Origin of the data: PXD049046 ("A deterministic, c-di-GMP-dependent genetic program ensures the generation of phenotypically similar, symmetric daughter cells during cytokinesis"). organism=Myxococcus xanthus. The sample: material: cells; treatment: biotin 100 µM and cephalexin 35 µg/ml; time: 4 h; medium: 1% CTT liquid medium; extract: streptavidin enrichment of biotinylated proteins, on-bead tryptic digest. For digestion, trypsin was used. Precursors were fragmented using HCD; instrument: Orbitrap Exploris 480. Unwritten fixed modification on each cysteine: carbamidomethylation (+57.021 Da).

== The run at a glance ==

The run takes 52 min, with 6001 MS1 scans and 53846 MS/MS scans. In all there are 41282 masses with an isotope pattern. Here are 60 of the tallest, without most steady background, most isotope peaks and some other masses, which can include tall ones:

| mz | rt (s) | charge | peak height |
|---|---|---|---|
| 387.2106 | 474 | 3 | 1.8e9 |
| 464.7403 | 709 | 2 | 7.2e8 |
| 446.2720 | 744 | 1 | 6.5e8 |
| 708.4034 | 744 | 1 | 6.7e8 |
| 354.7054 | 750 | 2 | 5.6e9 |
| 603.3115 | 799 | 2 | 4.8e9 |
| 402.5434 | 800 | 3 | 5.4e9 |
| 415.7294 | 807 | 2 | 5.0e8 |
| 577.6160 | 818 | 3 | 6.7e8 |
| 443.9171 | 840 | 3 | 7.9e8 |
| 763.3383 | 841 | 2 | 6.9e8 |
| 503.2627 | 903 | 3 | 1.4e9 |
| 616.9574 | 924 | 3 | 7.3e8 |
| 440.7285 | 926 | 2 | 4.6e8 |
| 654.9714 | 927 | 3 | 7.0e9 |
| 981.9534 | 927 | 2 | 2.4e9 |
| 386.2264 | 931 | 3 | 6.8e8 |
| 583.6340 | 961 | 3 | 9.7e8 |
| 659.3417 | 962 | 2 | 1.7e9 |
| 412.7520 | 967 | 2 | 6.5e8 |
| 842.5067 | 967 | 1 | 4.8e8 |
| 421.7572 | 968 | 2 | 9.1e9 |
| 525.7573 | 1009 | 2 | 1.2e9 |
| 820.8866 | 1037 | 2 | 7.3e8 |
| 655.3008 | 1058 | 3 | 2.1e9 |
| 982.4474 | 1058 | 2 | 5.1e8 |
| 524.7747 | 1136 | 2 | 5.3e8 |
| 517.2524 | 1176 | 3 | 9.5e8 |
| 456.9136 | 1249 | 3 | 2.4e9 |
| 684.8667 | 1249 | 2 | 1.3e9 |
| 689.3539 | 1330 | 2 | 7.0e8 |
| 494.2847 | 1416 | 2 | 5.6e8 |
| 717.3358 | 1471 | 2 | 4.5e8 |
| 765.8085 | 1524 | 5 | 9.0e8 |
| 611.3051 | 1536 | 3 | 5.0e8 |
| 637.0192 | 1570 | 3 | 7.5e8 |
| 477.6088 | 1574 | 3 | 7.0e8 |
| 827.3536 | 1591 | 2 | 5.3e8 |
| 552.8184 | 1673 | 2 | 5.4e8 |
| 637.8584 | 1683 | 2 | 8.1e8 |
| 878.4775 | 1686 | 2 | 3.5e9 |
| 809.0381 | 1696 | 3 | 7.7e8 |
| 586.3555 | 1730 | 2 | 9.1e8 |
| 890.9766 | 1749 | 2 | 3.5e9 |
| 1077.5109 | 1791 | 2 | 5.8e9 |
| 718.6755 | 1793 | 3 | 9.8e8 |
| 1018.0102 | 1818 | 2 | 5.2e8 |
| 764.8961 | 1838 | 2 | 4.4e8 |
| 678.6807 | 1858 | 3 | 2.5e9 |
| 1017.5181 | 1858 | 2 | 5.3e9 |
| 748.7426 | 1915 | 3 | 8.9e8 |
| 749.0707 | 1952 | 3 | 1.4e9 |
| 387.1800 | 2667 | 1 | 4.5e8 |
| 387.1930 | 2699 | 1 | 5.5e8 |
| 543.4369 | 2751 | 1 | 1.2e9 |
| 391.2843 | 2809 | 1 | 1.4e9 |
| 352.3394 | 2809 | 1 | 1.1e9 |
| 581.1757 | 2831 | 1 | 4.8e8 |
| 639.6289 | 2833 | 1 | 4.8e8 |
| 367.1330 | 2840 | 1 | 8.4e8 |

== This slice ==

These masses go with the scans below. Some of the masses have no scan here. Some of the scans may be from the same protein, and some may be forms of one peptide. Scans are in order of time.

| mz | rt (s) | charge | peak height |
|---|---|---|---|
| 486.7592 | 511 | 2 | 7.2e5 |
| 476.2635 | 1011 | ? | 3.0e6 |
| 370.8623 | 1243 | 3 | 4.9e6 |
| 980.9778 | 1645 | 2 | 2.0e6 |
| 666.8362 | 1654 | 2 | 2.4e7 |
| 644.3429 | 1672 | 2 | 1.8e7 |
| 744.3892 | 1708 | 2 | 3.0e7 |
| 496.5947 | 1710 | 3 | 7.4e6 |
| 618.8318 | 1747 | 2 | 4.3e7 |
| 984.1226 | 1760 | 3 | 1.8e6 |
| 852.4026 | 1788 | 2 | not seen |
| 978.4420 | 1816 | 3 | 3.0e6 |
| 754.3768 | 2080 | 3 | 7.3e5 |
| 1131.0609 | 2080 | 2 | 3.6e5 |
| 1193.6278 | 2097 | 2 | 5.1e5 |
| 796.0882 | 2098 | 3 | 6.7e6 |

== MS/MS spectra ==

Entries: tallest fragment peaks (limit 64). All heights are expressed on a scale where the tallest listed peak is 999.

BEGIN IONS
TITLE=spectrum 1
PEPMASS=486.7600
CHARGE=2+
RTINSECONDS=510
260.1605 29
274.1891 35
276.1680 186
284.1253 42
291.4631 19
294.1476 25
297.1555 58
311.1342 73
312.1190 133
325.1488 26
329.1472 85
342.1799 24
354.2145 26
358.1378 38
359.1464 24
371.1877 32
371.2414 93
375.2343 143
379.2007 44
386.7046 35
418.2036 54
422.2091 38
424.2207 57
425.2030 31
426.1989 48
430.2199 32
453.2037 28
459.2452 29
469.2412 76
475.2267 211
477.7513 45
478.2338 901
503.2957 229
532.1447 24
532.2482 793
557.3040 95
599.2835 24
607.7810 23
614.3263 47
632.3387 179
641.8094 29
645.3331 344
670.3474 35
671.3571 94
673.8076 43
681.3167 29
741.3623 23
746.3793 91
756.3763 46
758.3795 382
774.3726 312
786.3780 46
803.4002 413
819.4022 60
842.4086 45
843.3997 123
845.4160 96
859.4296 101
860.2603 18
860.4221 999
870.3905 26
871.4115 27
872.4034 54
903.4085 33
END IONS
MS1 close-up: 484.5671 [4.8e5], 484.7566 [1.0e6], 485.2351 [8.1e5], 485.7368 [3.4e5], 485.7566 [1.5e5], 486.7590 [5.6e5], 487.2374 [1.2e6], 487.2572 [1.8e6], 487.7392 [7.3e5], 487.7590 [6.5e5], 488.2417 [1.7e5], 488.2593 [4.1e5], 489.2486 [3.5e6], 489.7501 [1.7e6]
Fragment assignments:
274.1891,y2
371.2414,y3
557.3040,y5
671.3571,y6
758.3795,y7
859.4296,y8
430.2199,y8²⁺
354.2145,y3-NH3
741.3623,y7-NH3
842.4086,y8-NH3
681.3167,b7-H2O
477.7513,p-H2O²⁺
ID: LTSNGEPVR (fairly high, 90%)
Further peaks fit a co-eluting peptide: QAELGGGADR (2+, m/z 487.23): b3 329.1472, y4 418.2036, y5 475.2267, y6 532.2482, y7 645.3331, y8 774.3726, y9 845.4160

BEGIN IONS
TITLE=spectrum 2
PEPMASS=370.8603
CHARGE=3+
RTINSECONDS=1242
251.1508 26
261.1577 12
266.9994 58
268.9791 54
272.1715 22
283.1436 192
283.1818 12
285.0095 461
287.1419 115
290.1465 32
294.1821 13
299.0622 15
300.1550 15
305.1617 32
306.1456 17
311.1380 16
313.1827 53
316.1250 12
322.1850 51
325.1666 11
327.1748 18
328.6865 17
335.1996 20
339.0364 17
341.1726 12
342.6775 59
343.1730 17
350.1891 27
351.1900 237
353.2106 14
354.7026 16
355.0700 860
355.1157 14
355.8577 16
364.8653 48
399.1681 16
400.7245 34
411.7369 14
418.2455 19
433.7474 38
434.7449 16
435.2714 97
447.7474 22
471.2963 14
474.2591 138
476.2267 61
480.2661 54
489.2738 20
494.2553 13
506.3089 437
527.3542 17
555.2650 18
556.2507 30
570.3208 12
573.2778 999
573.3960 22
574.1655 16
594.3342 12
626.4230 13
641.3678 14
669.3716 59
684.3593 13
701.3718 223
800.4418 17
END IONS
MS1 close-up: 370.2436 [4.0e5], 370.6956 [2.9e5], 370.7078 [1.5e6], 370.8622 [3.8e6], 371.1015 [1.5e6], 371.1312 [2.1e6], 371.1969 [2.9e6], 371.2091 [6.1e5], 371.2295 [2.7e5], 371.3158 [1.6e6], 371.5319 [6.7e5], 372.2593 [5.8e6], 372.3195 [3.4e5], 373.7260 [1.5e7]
Fragment assignments:
290.1465,y2
476.2267,y3
573.2778,y4
287.1419,y4²⁺
701.3718,y5
351.1900,y5²⁺
800.4418,y6
400.7245,y6²⁺
474.2591,y7²⁺
311.1380,b2
555.2650,y4-H2O
556.2507,y4-NH3
342.6775,y5-NH3²⁺
283.1436,a2
399.1681,PWD internal
ID: YFVKPWDR (fairly high, 90%)

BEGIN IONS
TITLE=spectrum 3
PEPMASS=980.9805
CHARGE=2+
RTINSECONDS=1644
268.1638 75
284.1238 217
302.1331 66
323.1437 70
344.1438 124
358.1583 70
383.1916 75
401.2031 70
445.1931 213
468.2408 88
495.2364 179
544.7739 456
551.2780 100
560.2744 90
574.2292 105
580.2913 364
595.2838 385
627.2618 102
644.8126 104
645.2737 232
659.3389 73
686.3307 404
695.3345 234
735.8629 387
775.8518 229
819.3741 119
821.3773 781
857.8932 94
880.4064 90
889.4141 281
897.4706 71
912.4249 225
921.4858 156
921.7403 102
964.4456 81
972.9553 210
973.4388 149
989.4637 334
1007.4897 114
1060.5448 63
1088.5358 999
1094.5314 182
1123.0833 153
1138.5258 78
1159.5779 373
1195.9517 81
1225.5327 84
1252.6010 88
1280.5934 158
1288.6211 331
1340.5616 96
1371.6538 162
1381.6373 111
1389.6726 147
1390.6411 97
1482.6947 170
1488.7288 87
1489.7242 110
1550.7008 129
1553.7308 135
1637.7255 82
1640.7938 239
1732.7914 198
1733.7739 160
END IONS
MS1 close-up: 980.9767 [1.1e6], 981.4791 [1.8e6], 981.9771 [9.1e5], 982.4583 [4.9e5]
Fragment assignments:
595.2838,b5
821.3773,b7
989.4637,b9
495.2364,b9²⁺
1088.5358,b10
544.7739,b10²⁺
1159.5779,b11
580.2913,b11²⁺
1288.6211,b12
644.8126,b12²⁺
1389.6726,b13
695.3345,b13²⁺
1488.7288,b14
1732.7914,b16
1371.6538,b13-H2O
686.3307,b13-H2O²⁺
735.8629,b14-H2O²⁺
857.8932,b16-H2O²⁺
1060.5448,a10
268.1638,PAV internal
284.1238,AET-H2O internal
302.1331,AET internal
344.1438,VED internal
358.1583,EDL internal
401.2031,VAET internal
445.1931,TVED internal
1489.7242,b14 iso1
ID: HLQTDPEPAVAETVEDLP (high, 99%)

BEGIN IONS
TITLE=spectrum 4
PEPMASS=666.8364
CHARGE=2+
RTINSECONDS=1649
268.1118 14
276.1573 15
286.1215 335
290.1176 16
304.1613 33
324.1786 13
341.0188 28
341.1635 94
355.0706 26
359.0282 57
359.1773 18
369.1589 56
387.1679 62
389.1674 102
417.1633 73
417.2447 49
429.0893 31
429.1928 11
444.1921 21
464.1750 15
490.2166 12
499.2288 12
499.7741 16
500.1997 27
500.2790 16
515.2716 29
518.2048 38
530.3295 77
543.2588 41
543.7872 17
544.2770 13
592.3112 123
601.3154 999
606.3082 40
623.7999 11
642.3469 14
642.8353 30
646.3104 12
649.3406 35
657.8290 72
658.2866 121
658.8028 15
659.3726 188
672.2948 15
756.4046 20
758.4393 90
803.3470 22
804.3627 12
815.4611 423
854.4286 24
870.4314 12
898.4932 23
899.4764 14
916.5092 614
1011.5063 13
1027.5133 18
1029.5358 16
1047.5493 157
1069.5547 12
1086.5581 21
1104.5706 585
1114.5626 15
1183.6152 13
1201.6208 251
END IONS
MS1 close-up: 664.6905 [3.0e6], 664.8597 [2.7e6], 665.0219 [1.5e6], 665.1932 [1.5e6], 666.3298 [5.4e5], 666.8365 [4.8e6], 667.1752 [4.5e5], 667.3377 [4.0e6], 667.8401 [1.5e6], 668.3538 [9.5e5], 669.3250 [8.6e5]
Fragment assignments:
304.1613,y2
417.2447,y3
530.3295,y4
659.3726,y5
758.4393,y6
815.4611,y7
916.5092,y8
1047.5493,y9
1104.5706,y10
1201.6208,y11
601.3154,y11²⁺
286.1215,b3
417.1633,b4
518.2048,b5
803.3470,b8
642.3469,y5-NH3
898.4932,y8-H2O
899.4764,y8-NH3
1029.5358,y9-H2O
515.2716,y9-H2O²⁺
1086.5581,y10-H2O
543.7872,y10-H2O²⁺
544.2770,y10-NH3²⁺
1183.6152,y11-H2O
592.3112,y11-H2O²⁺
268.1118,b3-H2O
500.1997,b5-H2O
1011.5063,b10-H2O
389.1674,a4
490.2166,a5
657.8290,p-H2O²⁺
290.1176,GMT internal
387.1679,PGMT internal
444.1921,PGMTG internal
543.2588,PGMTGV internal
ID: MPGMTGVELLER (high, 99%)

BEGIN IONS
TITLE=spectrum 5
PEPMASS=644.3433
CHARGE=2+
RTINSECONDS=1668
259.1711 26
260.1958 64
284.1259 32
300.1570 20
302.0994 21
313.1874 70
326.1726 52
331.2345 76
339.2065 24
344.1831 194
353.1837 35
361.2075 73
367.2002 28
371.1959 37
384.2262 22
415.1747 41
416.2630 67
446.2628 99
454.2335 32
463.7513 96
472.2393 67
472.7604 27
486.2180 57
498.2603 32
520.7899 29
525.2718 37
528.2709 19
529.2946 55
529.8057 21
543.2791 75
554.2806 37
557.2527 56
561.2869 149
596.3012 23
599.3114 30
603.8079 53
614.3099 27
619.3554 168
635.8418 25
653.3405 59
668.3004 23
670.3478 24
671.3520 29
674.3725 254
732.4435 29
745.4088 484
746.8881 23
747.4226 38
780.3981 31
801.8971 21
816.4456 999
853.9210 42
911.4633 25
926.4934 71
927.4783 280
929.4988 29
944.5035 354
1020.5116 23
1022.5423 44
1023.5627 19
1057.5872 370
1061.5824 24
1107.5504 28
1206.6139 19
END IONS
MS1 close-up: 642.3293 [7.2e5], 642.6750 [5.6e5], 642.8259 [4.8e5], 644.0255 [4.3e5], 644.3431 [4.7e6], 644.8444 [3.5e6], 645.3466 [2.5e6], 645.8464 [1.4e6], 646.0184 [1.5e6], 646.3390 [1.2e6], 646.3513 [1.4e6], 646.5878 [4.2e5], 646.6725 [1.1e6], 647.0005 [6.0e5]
Fragment assignments:
260.1958,y2
331.2345,y3
446.2628,y4
561.2869,y5
674.3725,y6
745.4088,y7
816.4456,y8
944.5035,y9
472.7604,y9²⁺
1057.5872,y10
529.2946,y10²⁺
344.1831,b3
472.2393,b4
543.2791,b5
614.3099,b6
926.4934,y9-H2O
927.4783,y9-NH3
463.7513,y9-H2O²⁺
520.7899,y10-NH3²⁺
326.1726,b3-H2O
454.2335,b4-H2O
525.2718,b5-H2O
596.3012,b6-H2O
300.1570,ALD internal
302.0994,DDA internal
313.1874,LQA internal
384.2262,LQAA internal
ID: TELQAALDDALK (high, 99%)

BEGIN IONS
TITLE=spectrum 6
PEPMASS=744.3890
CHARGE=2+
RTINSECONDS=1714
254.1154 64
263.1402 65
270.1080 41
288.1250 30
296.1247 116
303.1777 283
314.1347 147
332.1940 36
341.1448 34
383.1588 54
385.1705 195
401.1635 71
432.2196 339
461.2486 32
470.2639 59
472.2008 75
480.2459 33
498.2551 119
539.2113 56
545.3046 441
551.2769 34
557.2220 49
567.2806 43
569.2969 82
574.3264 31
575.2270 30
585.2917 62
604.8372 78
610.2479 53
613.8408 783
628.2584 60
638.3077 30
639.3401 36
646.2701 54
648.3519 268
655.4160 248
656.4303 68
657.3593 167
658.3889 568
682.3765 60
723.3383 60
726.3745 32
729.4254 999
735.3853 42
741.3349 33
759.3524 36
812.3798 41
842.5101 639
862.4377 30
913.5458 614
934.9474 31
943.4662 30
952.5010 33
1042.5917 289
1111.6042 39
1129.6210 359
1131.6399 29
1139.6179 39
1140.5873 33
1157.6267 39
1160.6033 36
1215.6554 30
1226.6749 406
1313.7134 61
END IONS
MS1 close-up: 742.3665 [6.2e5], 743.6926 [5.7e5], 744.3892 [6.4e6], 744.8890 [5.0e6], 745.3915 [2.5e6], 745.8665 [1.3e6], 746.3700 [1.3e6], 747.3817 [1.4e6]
Fragment assignments:
303.1777,y2
432.2196,y3
545.3046,y4
658.3889,y5
729.4254,y6
842.5101,y7
913.5458,y8
1042.5917,y9
1129.6210,y10
1226.6749,y11
613.8408,y11²⁺
1313.7134,y12
657.3593,y12²⁺
575.2270,b6
646.2701,b7
759.3524,b8
943.4662,b10
1111.6042,y10-H2O
604.8372,y11-H2O²⁺
648.3519,y12-H2O²⁺
341.1448,b4-H2O
557.2220,b6-H2O
628.2584,b7-H2O
741.3349,b8-H2O
812.3798,b9-H2O
735.3853,p-H2O²⁺
296.1247,PSE-H2O internal
314.1347,PSE internal
385.1705,PSEA internal
498.2551,PSEAL internal
569.2969,PSEALA internal
ID: SSSPSEALALLEQR (high, 99%)

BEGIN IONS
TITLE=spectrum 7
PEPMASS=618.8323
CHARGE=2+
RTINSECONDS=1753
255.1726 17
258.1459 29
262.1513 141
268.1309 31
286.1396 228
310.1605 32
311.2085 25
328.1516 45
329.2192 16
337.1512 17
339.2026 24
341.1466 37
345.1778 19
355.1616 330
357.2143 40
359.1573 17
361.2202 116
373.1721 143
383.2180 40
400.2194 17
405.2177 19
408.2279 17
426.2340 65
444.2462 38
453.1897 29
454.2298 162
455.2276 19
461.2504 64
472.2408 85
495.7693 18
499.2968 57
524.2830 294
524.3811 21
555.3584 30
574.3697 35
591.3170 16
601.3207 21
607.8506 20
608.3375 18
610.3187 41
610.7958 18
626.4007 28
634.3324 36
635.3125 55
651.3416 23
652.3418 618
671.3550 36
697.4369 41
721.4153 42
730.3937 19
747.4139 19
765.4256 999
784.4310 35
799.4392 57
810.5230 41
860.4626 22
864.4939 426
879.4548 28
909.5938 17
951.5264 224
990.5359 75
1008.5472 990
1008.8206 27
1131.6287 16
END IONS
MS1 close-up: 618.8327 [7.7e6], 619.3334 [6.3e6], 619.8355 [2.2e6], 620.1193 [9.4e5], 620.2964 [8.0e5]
Fragment assignments:
262.1513,y2
361.2202,y3
524.2830,y4
652.3418,y5
765.4256,y6
383.2180,y6²⁺
864.4939,y7
951.5264,y8
1008.5472,y9
286.1396,b3
373.1721,b4
472.2408,b5
634.3324,y5-H2O
635.3125,y5-NH3
747.4139,y6-H2O
990.5359,y9-H2O
495.7693,y9-H2O²⁺
268.1309,b3-H2O
355.1616,b4-H2O
454.2298,b5-H2O
258.1459,a3
345.1778,a4
444.2462,a5
610.3187,p-NH3²⁺
357.2143,LGSV internal
ID: DLGSVIQYVSR (high, 99%)

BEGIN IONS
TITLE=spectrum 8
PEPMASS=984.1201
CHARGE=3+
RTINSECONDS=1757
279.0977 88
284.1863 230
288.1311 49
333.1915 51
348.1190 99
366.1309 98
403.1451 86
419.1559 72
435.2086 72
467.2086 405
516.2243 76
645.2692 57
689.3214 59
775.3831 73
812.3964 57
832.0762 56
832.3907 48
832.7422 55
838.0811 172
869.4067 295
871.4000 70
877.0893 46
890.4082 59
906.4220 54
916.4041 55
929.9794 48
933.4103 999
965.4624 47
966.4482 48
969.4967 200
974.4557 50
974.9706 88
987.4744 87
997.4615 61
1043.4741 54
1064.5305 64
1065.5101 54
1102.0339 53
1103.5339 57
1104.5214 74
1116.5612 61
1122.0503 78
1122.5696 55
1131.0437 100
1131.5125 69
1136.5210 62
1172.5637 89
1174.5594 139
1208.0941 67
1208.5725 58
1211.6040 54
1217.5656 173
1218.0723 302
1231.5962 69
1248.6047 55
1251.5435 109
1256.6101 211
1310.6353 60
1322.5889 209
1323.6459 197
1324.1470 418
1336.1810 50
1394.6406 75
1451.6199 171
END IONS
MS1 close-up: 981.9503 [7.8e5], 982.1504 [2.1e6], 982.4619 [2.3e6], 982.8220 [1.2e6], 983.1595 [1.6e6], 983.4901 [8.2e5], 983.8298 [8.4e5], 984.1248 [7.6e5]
Fragment assignments:
689.3214,y5
933.4103,y7
467.2086,y7²⁺
288.1311,b2
916.4041,b8
869.4067,y7-CH4SO
435.2086,y7-CH4SO²⁺
1322.5889,y24-NH3²⁺
997.4615,b9-H2O
1211.6040,b11-H2O
ID: WTTTPDDVVLTVADNGCGIPM[Oxidation]EQQER as its M+2 isotope (low, 55%)

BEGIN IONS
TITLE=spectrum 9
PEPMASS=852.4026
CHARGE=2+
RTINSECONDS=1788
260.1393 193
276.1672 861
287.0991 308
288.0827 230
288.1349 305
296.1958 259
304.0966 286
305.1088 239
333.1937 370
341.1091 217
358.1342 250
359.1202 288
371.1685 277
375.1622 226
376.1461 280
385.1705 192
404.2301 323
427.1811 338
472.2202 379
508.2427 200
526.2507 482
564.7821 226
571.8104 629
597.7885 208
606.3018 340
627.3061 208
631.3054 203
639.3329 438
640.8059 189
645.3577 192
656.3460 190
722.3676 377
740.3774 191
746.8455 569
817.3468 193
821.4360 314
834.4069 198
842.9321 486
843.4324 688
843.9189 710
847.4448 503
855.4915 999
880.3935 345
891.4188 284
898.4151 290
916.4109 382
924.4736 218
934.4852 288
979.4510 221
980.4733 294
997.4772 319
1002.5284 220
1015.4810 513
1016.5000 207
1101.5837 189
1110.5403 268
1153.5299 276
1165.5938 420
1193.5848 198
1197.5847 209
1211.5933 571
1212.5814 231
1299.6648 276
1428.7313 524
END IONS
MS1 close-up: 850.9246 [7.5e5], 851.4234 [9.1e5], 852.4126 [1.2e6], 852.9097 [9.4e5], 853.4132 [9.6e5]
Fragment assignments:
305.1088,y3
376.1461,y4
1002.5284,y10
288.1349,b2
817.3468,b7
916.4109,b8
1015.4810,b9
287.0991,y3-H2O
288.0827,y3-NH3
358.1342,y4-H2O
359.1202,y4-NH3
1197.5847,y12-NH3
371.1685,b3-H2O
472.2202,b4-H2O
898.4151,b8-H2O
997.4772,b9-H2O
1110.5403,b10-H2O
1211.5933,b11-H2O
260.1393,a2
843.9189,p-NH3²⁺
526.2507,PDDVV internal
ID: WTTTPDDVVLTVADNG (fairly high, 85%)

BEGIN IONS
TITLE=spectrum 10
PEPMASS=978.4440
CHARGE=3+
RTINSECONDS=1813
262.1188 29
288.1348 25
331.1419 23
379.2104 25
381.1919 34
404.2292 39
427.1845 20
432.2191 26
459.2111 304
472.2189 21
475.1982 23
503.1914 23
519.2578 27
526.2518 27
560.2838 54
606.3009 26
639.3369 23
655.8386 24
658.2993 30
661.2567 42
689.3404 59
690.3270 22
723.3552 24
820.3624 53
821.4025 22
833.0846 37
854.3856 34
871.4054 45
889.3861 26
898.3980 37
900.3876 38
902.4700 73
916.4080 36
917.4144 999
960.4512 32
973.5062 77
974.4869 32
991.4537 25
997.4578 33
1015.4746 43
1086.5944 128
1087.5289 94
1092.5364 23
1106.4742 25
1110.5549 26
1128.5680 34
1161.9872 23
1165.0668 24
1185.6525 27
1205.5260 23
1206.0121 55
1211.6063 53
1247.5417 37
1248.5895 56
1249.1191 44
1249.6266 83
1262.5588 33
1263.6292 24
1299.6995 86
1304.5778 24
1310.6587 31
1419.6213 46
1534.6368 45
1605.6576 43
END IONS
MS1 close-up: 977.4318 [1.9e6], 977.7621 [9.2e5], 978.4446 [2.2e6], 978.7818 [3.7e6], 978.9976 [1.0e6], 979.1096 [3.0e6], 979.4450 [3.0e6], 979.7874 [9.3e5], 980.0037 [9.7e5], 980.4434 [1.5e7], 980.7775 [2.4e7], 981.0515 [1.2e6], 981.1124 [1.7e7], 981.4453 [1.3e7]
Compared with scan 9, this peptide measures about 1229.52 Da heavier. Recurring here: that scan's b2, b8 and b9. Shifted by that mass: that scan's y3 to 1534.6368 (y13 here), y4 to 1605.6576 (y14 here).
Fragment assignments:
432.2191,y3
560.2838,y4
820.3624,y6
917.4144,y7
459.2111,y7²⁺
1087.5289,y9
1247.5417,y10
1304.5778,y11
1419.6213,y12
1534.6368,y13
1605.6576,y14
288.1348,b2
916.4080,b8
1015.4746,b9
1128.5680,b10
900.3876,y7-NH3
472.2189,b4-H2O
898.3980,b8-H2O
997.4578,b9-H2O
1110.5549,b10-H2O
1211.6063,b11-H2O
1310.6587,b12-H2O
331.1419,CGI internal
427.1845,PDDV internal
526.2518,PDDVV internal
639.3369,PDDVVL internal
ID: WTTTPDDVVLTVADN[Deamidated]GCGIPMEQQER (high, 98%)

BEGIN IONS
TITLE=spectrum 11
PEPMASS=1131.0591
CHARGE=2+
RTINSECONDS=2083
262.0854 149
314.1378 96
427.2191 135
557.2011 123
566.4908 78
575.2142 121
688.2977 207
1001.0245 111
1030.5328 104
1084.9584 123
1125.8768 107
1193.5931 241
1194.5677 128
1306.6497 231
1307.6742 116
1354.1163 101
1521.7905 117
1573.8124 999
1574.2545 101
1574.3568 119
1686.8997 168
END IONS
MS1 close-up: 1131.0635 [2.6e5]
Fragment assignments:
1030.5328,y9
1193.5931,y10
1306.6497,y11
1573.8124,y14
1686.8997,y15
262.0854,b2
575.2142,b5
688.2977,b6
557.2011,b5-H2O
427.2191,PSEL internal
ID: M[Oxidation]NPSELPAVLYVDDDALNLR (fairly high, 90%)

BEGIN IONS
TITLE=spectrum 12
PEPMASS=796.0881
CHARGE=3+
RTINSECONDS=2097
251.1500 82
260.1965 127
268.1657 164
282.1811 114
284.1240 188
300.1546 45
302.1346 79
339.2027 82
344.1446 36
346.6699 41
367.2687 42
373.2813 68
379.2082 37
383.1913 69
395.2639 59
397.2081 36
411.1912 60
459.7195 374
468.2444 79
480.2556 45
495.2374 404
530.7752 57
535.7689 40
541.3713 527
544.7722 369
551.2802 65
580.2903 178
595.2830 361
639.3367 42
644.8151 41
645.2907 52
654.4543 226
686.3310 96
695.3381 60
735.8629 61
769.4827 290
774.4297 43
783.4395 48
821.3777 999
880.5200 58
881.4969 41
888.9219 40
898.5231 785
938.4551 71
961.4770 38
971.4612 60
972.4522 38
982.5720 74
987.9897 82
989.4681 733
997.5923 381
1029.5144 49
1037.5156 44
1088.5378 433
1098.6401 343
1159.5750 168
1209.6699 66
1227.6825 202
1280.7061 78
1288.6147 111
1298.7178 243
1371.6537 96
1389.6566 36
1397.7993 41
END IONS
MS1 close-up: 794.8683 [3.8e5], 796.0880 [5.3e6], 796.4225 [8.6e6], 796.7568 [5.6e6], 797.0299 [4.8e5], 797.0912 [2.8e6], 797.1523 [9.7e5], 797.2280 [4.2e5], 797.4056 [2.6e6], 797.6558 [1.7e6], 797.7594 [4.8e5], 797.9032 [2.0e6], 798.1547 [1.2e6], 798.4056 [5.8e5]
Compared with scan 3, this peptide measures about 425.30 Da heavier. The peaks in common include that scan's b10, b10²⁺, b11, b11²⁺, b12, b12²⁺, b13 and b13²⁺.
Fragment assignments:
260.1965,y2
373.2813,y3
541.3713,y5
654.4543,y6
769.4827,y7
898.5231,y8
997.5923,y9
1098.6401,y10
1227.6825,y11
1298.7178,y12
1397.7993,y13
783.4395,y15²⁺
251.1500,b2
379.2082,b3
480.2556,b4
595.2830,b5
346.6699,b6²⁺
821.3777,b7
411.1912,b7²⁺
459.7195,b8²⁺
989.4681,b9
495.2374,b9²⁺
1088.5378,b10
544.7722,b10²⁺
1159.5750,b11
580.2903,b11²⁺
1288.6147,b12
644.8151,b12²⁺
1389.6566,b13
695.3381,b13²⁺
880.5200,y8-H2O
881.4969,y8-NH3
1209.6699,y11-H2O
1280.7061,y12-H2O
774.4297,y15-H2O²⁺
971.4612,b9-H2O
535.7689,b10-H2O²⁺
1371.6537,b13-H2O
686.3310,b13-H2O²⁺
735.8629,b14-H2O²⁺
961.4770,a9
268.1657,PAV internal
282.1811,LPA internal
284.1240,AET-H2O internal
300.1546,VAE internal
302.1346,AET internal
339.2027,PAVA internal
344.1446,VED internal
395.2639,LPAL internal
397.2081,EPAV internal
468.2444,PAVAE internal
ID: HLQTDPEPAVAETVEDLPALIK (high, 99%)

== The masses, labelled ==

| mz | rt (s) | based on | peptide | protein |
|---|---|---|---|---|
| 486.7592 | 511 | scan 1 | LTSNGEPVR | asgA476 |
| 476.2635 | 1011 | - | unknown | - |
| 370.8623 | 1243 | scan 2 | YFVKPWDR | asgA476 |
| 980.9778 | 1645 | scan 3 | HLQTDPEPAVAETVEDLP | asgA476 |
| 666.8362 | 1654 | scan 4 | MPGMTGVELLER | asgA476 |
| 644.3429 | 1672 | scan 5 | TELQAALDDALK | asgA476 |
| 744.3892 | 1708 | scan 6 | SSSPSEALALLEQR | asgA476 |
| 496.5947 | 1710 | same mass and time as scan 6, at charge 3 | SSSPSEALALLEQR | asgA476 |
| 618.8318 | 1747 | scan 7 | DLGSVIQYVSR | asgA476 |
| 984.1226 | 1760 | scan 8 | WTTTPDDVVLTVADNGCGIPM[Oxidation]EQQER as its M+2 isotope (uncertain) | asgA476, if the peptide is right |
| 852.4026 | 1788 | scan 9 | WTTTPDDVVLTVADNG | asgA476 |
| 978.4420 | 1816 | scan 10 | WTTTPDDVVLTVADN[Deamidated]GCGIPMEQQER | asgA476 |
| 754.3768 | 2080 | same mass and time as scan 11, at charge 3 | M[Oxidation]NPSELPAVLYVDDDALNLR | asgA476 |
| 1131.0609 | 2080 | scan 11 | M[Oxidation]NPSELPAVLYVDDDALNLR | asgA476 |
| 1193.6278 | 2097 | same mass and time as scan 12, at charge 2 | HLQTDPEPAVAETVEDLPALIK | asgA476 |
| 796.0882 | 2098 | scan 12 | HLQTDPEPAVAETVEDLPALIK | asgA476 |

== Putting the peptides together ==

- Scans 1, 2, 3, 4, 5, 6, 7, 9, 10, 11 and 12: 11 peptides of histidine kinase (asgA476, Q50853). These scans cover residues 1-20, 35-48, 61-72, 106-125, 177-209, 261-269 and 305-330 of its 385 residues. Scan 8 may belong here too.